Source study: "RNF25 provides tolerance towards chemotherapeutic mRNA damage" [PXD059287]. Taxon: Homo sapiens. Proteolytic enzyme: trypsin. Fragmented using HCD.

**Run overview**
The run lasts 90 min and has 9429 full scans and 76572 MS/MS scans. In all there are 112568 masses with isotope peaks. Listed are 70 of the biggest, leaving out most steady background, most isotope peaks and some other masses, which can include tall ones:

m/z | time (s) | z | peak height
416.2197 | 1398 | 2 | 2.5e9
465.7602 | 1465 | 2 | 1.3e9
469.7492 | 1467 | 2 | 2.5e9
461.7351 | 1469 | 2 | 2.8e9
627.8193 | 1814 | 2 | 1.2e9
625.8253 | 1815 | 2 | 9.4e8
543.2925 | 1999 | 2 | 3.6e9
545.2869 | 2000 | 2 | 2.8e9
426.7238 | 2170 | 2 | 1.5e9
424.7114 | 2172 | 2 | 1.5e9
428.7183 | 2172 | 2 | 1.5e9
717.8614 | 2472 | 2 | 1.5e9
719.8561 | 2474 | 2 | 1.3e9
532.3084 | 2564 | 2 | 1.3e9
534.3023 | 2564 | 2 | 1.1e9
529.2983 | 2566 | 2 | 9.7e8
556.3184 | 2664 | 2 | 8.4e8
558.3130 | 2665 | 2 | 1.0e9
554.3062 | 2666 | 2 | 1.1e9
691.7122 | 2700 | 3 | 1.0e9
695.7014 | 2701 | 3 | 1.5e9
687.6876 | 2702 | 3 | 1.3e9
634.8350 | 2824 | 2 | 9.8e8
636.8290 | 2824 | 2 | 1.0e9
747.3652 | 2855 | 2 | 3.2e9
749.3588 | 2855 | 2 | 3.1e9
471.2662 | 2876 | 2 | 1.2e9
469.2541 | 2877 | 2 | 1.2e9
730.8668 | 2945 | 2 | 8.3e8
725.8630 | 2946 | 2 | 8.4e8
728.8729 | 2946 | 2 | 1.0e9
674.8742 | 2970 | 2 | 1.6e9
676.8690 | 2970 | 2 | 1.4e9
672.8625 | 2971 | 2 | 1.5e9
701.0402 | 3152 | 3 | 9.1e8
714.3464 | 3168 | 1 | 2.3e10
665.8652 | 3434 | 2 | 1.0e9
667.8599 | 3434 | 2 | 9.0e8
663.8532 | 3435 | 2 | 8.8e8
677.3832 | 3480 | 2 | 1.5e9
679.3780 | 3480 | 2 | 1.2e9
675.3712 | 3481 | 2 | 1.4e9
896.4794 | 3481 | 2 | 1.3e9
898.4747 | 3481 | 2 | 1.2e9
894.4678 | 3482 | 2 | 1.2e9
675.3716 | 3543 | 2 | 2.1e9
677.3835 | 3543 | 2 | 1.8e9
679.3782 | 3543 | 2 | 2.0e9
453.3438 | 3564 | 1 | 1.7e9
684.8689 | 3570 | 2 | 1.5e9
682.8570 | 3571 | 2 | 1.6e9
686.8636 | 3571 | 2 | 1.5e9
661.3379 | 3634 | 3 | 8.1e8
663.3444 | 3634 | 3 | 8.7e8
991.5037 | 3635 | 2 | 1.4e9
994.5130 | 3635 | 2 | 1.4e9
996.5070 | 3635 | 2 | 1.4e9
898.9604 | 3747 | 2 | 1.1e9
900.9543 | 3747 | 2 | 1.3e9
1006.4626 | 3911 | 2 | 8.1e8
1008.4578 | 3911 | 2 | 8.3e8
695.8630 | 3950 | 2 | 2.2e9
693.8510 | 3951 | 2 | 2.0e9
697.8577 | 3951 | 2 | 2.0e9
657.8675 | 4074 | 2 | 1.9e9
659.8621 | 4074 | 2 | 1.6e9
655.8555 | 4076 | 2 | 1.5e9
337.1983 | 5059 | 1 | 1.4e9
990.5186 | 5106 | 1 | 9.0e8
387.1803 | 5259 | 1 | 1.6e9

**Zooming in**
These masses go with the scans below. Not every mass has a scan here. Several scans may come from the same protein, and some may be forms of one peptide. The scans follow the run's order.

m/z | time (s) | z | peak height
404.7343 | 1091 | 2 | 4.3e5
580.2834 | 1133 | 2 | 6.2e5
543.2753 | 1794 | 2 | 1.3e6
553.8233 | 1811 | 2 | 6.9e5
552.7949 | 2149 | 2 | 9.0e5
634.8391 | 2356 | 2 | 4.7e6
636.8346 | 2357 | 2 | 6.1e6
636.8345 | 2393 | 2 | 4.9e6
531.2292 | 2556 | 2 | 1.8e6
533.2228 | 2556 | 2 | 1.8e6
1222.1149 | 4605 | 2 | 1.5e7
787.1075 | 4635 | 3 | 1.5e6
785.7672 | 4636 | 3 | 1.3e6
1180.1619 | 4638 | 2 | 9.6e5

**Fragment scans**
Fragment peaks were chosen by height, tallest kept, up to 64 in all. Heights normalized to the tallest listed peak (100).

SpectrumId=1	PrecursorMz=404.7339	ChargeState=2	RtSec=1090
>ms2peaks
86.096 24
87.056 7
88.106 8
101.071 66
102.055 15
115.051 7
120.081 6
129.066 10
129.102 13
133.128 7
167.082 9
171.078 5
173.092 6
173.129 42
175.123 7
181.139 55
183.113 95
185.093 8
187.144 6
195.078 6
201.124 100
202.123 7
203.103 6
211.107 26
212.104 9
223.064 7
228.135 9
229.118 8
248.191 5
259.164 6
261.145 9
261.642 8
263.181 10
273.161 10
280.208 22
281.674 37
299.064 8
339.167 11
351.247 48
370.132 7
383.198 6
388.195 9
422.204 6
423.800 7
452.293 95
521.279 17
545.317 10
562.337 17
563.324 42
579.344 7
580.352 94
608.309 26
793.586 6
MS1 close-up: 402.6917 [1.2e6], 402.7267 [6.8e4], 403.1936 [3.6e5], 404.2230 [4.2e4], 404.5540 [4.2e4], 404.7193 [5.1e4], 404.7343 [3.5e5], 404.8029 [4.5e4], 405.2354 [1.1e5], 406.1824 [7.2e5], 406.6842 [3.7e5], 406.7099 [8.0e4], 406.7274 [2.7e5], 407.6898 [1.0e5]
Identified fragments: 181.139 y1 +R[Label:13C(6)], 280.208 y2 +V, 351.247 y3 +A, 452.293 y4 +T, 580.352 y5 +Q, 229.118 b2 +EV, 263.181 y2-NH3, 562.337 y5-H2O, 563.324 y5-NH3, 281.674 y5-H2O++, 211.107 b2-H2O, 339.167 b3-H2O, 102.055 a1, 201.124 a2, 173.092 int. TA, 228.135 int. VQ, 101.071 Imm-Q
Suggested sequence: EVQTAVR[Label:13C(6)]
Confidence: almost certain

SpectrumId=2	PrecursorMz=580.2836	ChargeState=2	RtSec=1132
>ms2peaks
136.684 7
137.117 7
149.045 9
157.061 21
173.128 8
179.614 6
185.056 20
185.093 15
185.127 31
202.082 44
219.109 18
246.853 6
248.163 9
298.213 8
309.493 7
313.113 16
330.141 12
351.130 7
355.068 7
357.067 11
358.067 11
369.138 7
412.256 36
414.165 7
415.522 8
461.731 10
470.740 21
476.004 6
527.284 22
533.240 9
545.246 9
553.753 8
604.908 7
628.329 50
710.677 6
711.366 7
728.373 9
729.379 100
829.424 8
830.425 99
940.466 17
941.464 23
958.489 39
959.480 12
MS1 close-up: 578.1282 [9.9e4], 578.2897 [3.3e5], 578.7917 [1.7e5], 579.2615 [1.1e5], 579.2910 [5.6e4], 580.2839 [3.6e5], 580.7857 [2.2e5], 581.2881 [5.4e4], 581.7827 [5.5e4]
Identified fragments: 185.127 y1 +R[Label:13C(6)15N(4)], 298.213 y2 +L, 412.256 y3 +N, 527.284 y4 +D, 628.329 y5 +T, 729.379 y6 +T, 830.425 y7 +T, 958.489 y8 +Q, 202.082 b2 +SN, 330.141 b3 +Q, 711.366 y6-H2O, 940.466 y8-H2O, 941.464 y8-NH3, 470.740 y8-H2O++, 185.056 b2-NH3, 313.113 b3-NH3, 414.165 b4-NH3
Suggested sequence: SNQTTTDNLR[Label:13C(6)15N(4)]
Confidence: almost certain

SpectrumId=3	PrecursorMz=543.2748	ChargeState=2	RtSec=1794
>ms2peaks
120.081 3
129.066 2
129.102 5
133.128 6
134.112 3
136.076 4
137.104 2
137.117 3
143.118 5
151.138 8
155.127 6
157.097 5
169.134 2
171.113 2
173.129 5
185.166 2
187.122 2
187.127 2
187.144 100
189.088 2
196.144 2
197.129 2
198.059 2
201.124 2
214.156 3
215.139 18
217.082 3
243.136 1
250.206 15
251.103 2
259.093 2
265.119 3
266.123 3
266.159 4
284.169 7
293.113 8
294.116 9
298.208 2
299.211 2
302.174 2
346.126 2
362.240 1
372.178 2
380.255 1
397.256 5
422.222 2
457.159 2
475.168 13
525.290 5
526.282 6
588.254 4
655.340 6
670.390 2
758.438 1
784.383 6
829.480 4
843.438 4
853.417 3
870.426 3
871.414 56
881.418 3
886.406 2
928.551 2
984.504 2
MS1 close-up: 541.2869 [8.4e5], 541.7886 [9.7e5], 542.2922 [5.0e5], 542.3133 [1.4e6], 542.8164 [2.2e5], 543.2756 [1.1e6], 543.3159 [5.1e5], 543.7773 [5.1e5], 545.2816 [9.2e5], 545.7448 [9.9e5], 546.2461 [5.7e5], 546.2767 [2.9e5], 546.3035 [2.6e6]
Identified fragments: 155.127 y1 +K[Label:13C(6)15N(2)], 284.169 y2 +E, 397.256 y3 +I, 655.340 y5 +EE, 784.383 y6 +E, 871.414 y7 +S, 984.504 y8 +L, 215.139 b2 +TL, 302.174 b3 +S, 137.117 y1-H2O, 266.159 y2-H2O, 197.129 b2-H2O, 187.144 a2, 173.129 int. LS-CO, 189.088 int. SE-CO, 201.124 int. LS, 217.082 int. SE, 243.136 int. EI, 259.093 int. EE, 346.126 int. SEE, 372.178 int. EEI, 475.168 int. SEEE
Suggested sequence: TLSEEEIEK[Label:13C(6)15N(2)]
Confidence: almost certain

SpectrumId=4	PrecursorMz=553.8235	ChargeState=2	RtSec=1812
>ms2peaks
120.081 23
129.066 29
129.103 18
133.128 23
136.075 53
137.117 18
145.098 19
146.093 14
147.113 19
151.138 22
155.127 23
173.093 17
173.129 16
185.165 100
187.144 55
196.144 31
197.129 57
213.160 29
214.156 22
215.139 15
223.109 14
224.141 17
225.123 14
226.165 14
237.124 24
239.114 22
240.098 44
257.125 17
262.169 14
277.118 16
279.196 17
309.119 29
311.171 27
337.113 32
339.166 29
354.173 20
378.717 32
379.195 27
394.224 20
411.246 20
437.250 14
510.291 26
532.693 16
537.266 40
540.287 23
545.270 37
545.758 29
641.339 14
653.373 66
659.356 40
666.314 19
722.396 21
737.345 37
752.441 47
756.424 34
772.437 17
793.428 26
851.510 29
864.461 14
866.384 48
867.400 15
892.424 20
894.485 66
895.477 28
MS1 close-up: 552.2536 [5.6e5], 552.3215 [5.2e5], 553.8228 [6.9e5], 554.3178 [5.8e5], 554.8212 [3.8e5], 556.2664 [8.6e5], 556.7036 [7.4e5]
Identified fragments: 151.138 y1 +K[Label:2H(4)], 279.196 y2 +Q, 394.224 y3 +D, 722.396 y6 +NTI, 793.428 y7 +A, 894.485 y8 +T, 213.160 b2 +LV, 133.128 y1-H2O, 262.169 y2-NH3, 185.165 a2
Suggested sequence: LVTANTIDQK[Label:2H(4)]
Confidence: almost certain

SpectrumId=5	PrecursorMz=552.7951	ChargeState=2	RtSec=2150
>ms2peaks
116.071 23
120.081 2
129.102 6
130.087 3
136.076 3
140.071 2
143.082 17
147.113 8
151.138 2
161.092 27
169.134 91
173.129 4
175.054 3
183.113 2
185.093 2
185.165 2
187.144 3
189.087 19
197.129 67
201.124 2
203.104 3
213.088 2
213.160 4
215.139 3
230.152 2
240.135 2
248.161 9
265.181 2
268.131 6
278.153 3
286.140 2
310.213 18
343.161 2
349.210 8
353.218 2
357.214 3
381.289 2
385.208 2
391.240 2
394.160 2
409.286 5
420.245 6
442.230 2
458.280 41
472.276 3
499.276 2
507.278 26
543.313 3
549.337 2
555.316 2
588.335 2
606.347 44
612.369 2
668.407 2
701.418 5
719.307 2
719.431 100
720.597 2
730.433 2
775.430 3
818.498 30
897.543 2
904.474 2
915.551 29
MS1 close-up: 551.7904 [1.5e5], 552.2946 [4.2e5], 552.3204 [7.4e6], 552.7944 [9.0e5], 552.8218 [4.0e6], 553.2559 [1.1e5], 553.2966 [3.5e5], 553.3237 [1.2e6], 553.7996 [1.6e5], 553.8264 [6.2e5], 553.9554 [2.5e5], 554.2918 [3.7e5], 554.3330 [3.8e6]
Identified fragments: 151.138 y1 +K[Label:2H(4)], 265.181 y2 +N, 612.369 y5 +LYA, 775.430 y6 +Y, 904.474 y7 +E, 201.124 b2 +VT, 183.113 b2-H2O, 173.129 a2, 136.076 Imm-Y
Suggested sequence: VTEYLYANK[Label:2H(4)]
Confidence: more likely than not

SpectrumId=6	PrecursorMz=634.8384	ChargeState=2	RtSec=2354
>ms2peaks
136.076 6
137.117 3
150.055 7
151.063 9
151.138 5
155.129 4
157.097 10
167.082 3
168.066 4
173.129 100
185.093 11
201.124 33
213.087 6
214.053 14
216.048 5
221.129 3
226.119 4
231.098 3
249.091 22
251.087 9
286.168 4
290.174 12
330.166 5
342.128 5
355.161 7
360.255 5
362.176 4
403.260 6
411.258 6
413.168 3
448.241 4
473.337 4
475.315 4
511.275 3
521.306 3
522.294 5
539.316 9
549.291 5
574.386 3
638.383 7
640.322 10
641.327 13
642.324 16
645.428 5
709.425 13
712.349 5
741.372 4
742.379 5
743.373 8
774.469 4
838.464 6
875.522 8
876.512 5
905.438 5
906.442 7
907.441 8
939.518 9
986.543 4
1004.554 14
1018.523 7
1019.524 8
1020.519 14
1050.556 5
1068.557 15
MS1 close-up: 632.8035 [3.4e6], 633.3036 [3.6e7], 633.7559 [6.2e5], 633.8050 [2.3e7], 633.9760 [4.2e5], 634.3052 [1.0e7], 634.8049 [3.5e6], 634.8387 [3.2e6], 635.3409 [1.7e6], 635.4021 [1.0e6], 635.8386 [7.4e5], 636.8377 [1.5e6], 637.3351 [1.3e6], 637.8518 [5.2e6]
Identified fragments: 151.138 y1 +K[Label:2H(4)], 411.258 y3 +M[Oxidation]L, 539.316 y4 +Q, 638.383 y5 +V, 709.425 y6 +A, 838.464 y7 +E, 939.518 y8 +T, 1068.557 y9 +E, 201.124 b2 +TV, 330.166 b3 +E, 475.315 y4-CH4SO, 521.306 y4-H2O, 522.294 y4-NH3, 574.386 y5-CH4SO, 645.428 y6-CH4SO, 774.469 y7-CH4SO, 1004.554 y9-CH4SO, 712.349 b7-H2O, 173.129 a2
Suggested sequence: TVETEAVQM[Oxidation]LK[Label:2H(4)]
Confidence: almost certain

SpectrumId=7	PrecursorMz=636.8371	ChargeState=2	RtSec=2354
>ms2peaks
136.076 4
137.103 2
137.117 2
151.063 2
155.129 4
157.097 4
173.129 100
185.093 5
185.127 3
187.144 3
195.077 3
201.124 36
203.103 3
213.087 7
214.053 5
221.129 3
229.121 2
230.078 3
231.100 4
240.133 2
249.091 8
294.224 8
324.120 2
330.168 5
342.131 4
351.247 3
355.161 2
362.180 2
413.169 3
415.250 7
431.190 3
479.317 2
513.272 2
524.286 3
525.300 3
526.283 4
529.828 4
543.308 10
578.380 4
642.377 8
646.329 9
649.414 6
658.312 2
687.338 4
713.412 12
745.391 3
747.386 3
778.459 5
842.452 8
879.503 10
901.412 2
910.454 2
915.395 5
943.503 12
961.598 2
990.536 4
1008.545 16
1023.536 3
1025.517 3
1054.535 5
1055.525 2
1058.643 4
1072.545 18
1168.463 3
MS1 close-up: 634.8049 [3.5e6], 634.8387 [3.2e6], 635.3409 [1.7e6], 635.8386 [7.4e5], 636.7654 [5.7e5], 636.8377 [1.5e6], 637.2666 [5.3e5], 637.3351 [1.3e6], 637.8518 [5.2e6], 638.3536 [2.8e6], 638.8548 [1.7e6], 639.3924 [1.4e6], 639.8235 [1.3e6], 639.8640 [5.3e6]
Relative to scan 6, the neutral mass is about 4.00 Da heavier. The peaks in common include that scan's b2 and b3. Shifted by that mass: that scan's y3 to 415.250, y4 to 543.308, y5 to 642.377, y6 to 713.412, y7 to 842.452.
Identified fragments: 155.129 y1 +K[Label:13C(6)15N(2)], 415.250 y3 +M[Oxidation]L, 543.308 y4 +Q, 642.377 y5 +V, 713.412 y6 +A, 842.452 y7 +E, 943.503 y8 +T, 1072.545 y9 +E, 201.124 b2 +TV, 330.168 b3 +E, 137.117 y1-H2O, 351.247 y3-CH4SO, 525.300 y4-H2O, 526.283 y4-NH3, 578.380 y5-CH4SO, 649.414 y6-CH4SO, 778.459 y7-CH4SO, 879.503 y8-CH4SO, 1008.545 y9-CH4SO, 1054.535 y9-H2O, 1055.525 y9-NH3, 173.129 a2, 203.103 int. ET-CO, 213.087 int. ET-H2O, 229.121 int. VE, 231.100 int. ET
Suggested sequence: TVETEAVQM[Oxidation]LK[Label:13C(6)15N(2)]
Confidence: almost certain

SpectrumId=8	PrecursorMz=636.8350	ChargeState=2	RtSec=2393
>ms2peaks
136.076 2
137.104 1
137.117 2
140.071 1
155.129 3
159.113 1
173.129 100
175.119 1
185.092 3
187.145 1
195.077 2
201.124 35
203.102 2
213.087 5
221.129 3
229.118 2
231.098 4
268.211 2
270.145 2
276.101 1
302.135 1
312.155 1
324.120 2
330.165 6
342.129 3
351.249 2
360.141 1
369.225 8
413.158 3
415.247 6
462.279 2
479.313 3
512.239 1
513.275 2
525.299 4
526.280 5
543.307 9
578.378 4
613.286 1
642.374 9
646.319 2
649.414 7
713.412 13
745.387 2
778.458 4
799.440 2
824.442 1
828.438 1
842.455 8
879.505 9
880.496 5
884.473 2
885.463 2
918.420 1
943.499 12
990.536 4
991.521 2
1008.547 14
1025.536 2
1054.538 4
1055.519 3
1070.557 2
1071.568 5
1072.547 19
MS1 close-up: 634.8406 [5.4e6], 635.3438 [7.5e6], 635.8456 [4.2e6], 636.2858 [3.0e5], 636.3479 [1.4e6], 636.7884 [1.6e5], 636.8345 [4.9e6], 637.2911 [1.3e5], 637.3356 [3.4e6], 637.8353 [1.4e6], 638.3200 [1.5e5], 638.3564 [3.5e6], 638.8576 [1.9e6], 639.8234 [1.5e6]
The same precursor as scan 7. Shared peaks include that scan's y1, y3, y4, y5, y6, y7, y8 and y9.
Identified fragments: 155.129 y1 +K[Label:13C(6)15N(2)], 268.211 y2 +L, 415.247 y3 +M[Oxidation], 543.307 y4 +Q, 642.374 y5 +V, 713.412 y6 +A, 842.455 y7 +E, 943.499 y8 +T, 1072.547 y9 +E, 201.124 b2 +TV, 330.165 b3 +E, 137.117 y1-H2O, 351.249 y3-CH4SO, 525.299 y4-H2O, 526.280 y4-NH3, 578.378 y5-CH4SO, 649.414 y6-CH4SO, 778.458 y7-CH4SO, 824.442 y7-H2O, 879.505 y8-CH4SO, 1008.547 y9-CH4SO, 1054.538 y9-H2O, 1055.519 y9-NH3, 312.155 b3-H2O, 613.286 b6-H2O, 173.129 a2, 203.102 int. ET-CO, 213.087 int. ET-H2O, 229.118 int. VE, 231.098 int. ET, 276.101 int. QM[Oxidation], 302.135 int. TEA, 342.129 int. ETE-H2O, 360.141 int. ETE
Suggested sequence: TVETEAVQM[Oxidation]LK[Label:13C(6)15N(2)]
Confidence: almost certain

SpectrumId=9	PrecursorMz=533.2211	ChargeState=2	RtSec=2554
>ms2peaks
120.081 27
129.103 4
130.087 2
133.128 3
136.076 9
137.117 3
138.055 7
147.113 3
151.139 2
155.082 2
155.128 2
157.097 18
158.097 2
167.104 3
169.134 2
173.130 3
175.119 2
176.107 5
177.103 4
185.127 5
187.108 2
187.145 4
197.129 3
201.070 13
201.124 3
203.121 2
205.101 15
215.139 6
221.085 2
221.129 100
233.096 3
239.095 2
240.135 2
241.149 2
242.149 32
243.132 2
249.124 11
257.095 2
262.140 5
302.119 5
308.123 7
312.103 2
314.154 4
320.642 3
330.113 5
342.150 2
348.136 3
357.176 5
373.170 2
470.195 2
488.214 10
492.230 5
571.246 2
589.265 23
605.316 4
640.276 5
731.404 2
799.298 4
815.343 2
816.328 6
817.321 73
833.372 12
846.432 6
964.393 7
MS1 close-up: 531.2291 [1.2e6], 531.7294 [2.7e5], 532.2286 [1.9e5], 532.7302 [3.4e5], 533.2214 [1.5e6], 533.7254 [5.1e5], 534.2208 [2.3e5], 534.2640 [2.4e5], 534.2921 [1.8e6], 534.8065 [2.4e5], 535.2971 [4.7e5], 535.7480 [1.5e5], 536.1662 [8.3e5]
Identified fragments: 185.127 y1 +R[+10.0083], 242.149 y2 +G, 357.176 y3 +D, 488.214 y4 +M, 589.265 y5 +T, 817.321 y6 +C[+125.0477], 964.393 y7 +F, 249.124 b2 +TF, 221.129 a2, 205.101 int. TM-CO, 233.096 int. TM, 302.119 int. C[+125.0477]T-CO, 312.103 int. C[+125.0477]T-H2O, 330.113 int. C[+125.0477]T, 120.081 Imm-F
Suggested sequence: TFC[+125.0477]TMDGR[+10.0083]
Confidence: highly likely

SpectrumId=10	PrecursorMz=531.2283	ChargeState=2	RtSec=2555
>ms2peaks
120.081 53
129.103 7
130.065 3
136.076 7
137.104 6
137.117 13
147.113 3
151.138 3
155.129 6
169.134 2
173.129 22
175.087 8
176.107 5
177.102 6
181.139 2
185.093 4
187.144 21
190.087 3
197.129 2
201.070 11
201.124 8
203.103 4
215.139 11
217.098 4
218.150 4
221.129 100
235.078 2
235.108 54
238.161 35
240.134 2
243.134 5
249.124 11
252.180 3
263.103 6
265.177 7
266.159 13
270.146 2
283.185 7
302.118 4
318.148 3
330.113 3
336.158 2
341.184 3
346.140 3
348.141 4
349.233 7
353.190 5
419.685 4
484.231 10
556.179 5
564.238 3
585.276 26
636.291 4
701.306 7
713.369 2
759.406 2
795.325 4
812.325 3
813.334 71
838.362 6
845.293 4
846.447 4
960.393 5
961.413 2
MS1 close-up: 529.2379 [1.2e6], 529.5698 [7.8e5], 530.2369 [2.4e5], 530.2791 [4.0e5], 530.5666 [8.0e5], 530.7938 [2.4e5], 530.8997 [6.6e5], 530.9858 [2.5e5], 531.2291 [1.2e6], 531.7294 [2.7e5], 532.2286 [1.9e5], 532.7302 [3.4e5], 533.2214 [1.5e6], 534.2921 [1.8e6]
Compared with scan 9, the neutral mass is about 3.99 Da lighter. The peaks in common include that scan's b2. Moved by the same mass: that scan's y1 to 181.139, y2 to 238.161, y3 to 353.190, y4 to 484.231, y5 to 585.276.
Identified fragments: 181.139 y1 +R[+6.0201], 238.161 y2 +G, 353.190 y3 +D, 484.231 y4 +M, 585.276 y5 +T, 813.334 y6 +C[+125.0477], 249.124 b2 +TF, 336.158 y3-NH3, 795.325 y6-H2O, 221.129 a2, 302.118 int. C[+125.0477]T-CO, 330.113 int. C[+125.0477]T, 120.081 Imm-F
Suggested sequence: TFC[+125.0477]TMDGR[+6.0201]
Confidence: highly likely

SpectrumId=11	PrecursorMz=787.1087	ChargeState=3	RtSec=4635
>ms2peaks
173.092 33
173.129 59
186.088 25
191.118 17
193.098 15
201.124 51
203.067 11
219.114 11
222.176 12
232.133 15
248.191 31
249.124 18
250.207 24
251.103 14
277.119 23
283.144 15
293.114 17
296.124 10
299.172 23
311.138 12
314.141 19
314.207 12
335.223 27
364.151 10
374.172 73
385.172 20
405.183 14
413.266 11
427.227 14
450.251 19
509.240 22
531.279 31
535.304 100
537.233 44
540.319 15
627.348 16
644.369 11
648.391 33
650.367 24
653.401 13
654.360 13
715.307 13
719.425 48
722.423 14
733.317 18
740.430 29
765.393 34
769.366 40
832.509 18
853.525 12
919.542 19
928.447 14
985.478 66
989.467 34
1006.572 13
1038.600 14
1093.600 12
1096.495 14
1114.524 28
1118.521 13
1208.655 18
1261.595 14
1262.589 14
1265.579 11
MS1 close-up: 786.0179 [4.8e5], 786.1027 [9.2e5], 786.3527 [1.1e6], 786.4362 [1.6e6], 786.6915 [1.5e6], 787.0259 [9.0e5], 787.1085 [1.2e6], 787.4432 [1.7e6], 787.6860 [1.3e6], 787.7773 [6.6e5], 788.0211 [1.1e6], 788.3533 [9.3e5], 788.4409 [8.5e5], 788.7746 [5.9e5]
Identified fragments: 222.176 y2 +AK[Label:2H(4)], 535.304 y5 +PSE, 648.391 y6 +L, 719.425 y7 +A, 832.509 y8 +L, 919.542 y9 +S, 1006.572 y10 +S, 1093.600 y11 +S, 201.124 b2 +TV, 314.207 b3 +L, 627.348 b6 +GQQ, 740.430 b7 +I, 853.525 b8 +L, 1038.600 b10 +GQ, 722.423 b7-H2O, 173.129 a2, 299.172 int. LGQ, 385.172 int. PSEA
Suggested sequence: TVLGQQILGQLDSSSLALPSEAK[Label:2H(4)]
Confidence: almost certain

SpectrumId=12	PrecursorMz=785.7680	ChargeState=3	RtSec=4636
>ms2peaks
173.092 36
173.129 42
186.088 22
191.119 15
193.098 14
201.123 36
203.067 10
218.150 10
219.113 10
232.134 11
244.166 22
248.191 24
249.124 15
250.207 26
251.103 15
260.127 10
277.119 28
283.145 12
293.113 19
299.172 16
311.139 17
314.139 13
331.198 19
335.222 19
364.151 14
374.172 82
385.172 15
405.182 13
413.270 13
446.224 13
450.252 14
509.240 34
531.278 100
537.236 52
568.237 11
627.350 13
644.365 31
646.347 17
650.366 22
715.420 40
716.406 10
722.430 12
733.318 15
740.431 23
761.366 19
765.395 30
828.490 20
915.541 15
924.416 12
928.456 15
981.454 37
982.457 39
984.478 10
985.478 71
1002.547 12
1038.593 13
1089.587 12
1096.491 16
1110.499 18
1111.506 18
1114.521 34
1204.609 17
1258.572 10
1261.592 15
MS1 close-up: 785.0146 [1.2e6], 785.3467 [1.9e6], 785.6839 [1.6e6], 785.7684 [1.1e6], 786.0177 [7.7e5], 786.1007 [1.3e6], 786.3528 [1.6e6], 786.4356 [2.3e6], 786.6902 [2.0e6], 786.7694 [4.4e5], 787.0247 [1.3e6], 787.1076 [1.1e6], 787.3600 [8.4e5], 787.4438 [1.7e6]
Relative to scan 11, the neutral mass is about 4.02 Da lighter. Shared peaks include scan 11's b2, b6, b7 and b10. Moved by the same mass: scan 11's y2 to 218.150, y5 to 531.278, y6 to 644.365, y8 to 828.490, y10 to 1002.547.
Identified fragments: 218.150 y2 +AK, 531.278 y5 +PSE, 644.365 y6 +L, 828.490 y8 +LA, 1002.547 y10 +SS, 1089.587 y11 +S, 1204.609 y12 +D, 201.123 b2 +TV, 627.350 b6, 740.431 b7 +I, 1038.593 b10 +LGQ, 173.129 a2, 299.172 int. LGQ, 385.172 int. PSEA
Suggested sequence: TVLGQQILGQLDSSSLALPSEAK
Confidence: almost certain
Apparently also in the isolation window: TAYSYFYEAFEGYDSIDSPK/3 at m/z 785.02, with 173.092 b2, 244.166 y2, 331.198 y3, 446.224 y4, 646.347 y6, 733.318 b6, 761.366 y7, 981.454 y9, 1110.499 y10

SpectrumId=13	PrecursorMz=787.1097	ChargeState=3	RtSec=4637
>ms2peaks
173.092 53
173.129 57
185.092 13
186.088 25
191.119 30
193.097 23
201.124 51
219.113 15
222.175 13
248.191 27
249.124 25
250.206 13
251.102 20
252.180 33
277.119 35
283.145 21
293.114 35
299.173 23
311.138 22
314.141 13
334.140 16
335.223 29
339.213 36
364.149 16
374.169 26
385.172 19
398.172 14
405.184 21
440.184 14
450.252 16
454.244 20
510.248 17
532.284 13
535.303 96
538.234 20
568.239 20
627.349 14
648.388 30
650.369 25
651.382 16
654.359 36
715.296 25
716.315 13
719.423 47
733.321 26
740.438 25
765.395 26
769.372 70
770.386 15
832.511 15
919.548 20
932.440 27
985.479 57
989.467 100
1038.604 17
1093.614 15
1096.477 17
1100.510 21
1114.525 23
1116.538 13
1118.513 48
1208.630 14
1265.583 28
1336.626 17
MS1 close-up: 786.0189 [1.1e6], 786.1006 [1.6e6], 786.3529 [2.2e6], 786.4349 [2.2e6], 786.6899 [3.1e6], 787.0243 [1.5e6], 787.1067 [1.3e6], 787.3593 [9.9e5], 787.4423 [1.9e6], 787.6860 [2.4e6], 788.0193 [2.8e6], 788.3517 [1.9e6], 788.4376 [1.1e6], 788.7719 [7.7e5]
The same precursor as scan 11 and at about the same time. Recurring here: that scan's b10, y2, y5, y6, y7, y8, y9 and y11.
Identified fragments: 222.175 y2 +AK[Label:2H(4)], 535.303 y5 +PSE, 648.388 y6 +L, 719.423 y7 +A, 832.511 y8 +L, 919.548 y9 +S, 1093.614 y11 +SS, 1208.630 y12 +D, 201.124 b2 +TV, 627.349 b6, 740.438 b7 +I, 1038.604 b10 +LGQ, 173.129 a2, 299.173 int. LGQ, 385.172 int. PSEA
Suggested sequence: TVLGQQILGQLDSSSLALPSEAK[Label:2H(4)]
Confidence: almost certain

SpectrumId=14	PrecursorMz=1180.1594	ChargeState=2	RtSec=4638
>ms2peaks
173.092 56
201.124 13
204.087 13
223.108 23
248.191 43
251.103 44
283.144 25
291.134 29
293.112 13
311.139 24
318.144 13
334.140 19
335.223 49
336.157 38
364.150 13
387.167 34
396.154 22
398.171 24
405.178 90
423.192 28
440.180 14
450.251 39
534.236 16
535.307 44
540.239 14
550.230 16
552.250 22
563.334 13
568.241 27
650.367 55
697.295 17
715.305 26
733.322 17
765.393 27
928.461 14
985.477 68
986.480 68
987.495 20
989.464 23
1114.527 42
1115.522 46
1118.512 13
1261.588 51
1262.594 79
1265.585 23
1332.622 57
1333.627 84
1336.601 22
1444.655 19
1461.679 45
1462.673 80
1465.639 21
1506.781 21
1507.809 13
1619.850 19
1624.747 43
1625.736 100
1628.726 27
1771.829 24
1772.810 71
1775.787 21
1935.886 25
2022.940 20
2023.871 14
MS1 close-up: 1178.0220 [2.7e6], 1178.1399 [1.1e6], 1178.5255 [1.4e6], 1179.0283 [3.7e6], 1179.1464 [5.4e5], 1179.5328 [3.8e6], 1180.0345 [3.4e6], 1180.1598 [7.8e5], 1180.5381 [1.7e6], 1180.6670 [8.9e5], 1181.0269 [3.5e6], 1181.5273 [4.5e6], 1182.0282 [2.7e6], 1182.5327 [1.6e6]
Identified fragments: 535.307 y5, 1506.781 y15, 1619.850 y16 +L, 201.124 b2 +TV
Suggested sequence: TVLGQQILGQLDSSSLALPSEAK[Label:2H(4)]
Confidence: about even

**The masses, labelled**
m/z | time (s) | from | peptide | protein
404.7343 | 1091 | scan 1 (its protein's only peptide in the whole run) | EVQTAVR[Label:13C(6)] | H2BC26 (or a close relative) (rests on one peptide)
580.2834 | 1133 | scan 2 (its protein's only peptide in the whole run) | SNQTTTDNLR[Label:13C(6)15N(4)] | CNOT10 (rests on one peptide)
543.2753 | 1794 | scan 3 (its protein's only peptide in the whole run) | TLSEEEIEK[Label:13C(6)15N(2)] | NAT1 (rests on one peptide)
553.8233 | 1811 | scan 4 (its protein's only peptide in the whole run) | LVTANTIDQK[Label:2H(4)] | HELLS (rests on one peptide)
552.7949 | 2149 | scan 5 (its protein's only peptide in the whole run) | VTEYLYANK[Label:2H(4)] (uncertain) | ME2, if the peptide is right (rests on one peptide)
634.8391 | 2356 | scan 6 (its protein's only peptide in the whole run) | TVETEAVQM[Oxidation]LK[Label:2H(4)] | PPP2R5D (rests on one peptide)
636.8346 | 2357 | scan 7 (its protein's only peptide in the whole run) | TVETEAVQM[Oxidation]LK[Label:13C(6)15N(2)] | PPP2R5D (rests on one peptide)
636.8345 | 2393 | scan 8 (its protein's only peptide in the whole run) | TVETEAVQM[Oxidation]LK[Label:13C(6)15N(2)] | PPP2R5D (rests on one peptide)
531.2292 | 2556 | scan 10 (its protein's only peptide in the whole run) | TFC[+125.0477]TMDGR[+6.0201] | DHX40 (rests on one peptide)
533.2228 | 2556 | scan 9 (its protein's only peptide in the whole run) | TFC[+125.0477]TMDGR[+10.0083] | DHX40 (rests on one peptide)
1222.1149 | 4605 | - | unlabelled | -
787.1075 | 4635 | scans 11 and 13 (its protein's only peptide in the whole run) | TVLGQQILGQLDSSSLALPSEAK[Label:2H(4)] | PKP2 (rests on one peptide)
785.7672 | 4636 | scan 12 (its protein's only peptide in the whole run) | TVLGQQILGQLDSSSLALPSEAK | PKP2 (rests on one peptide)
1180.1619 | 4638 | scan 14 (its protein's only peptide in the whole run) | TVLGQQILGQLDSSSLALPSEAK[Label:2H(4)] (uncertain) | PKP2, if the peptide is right (rests on one peptide)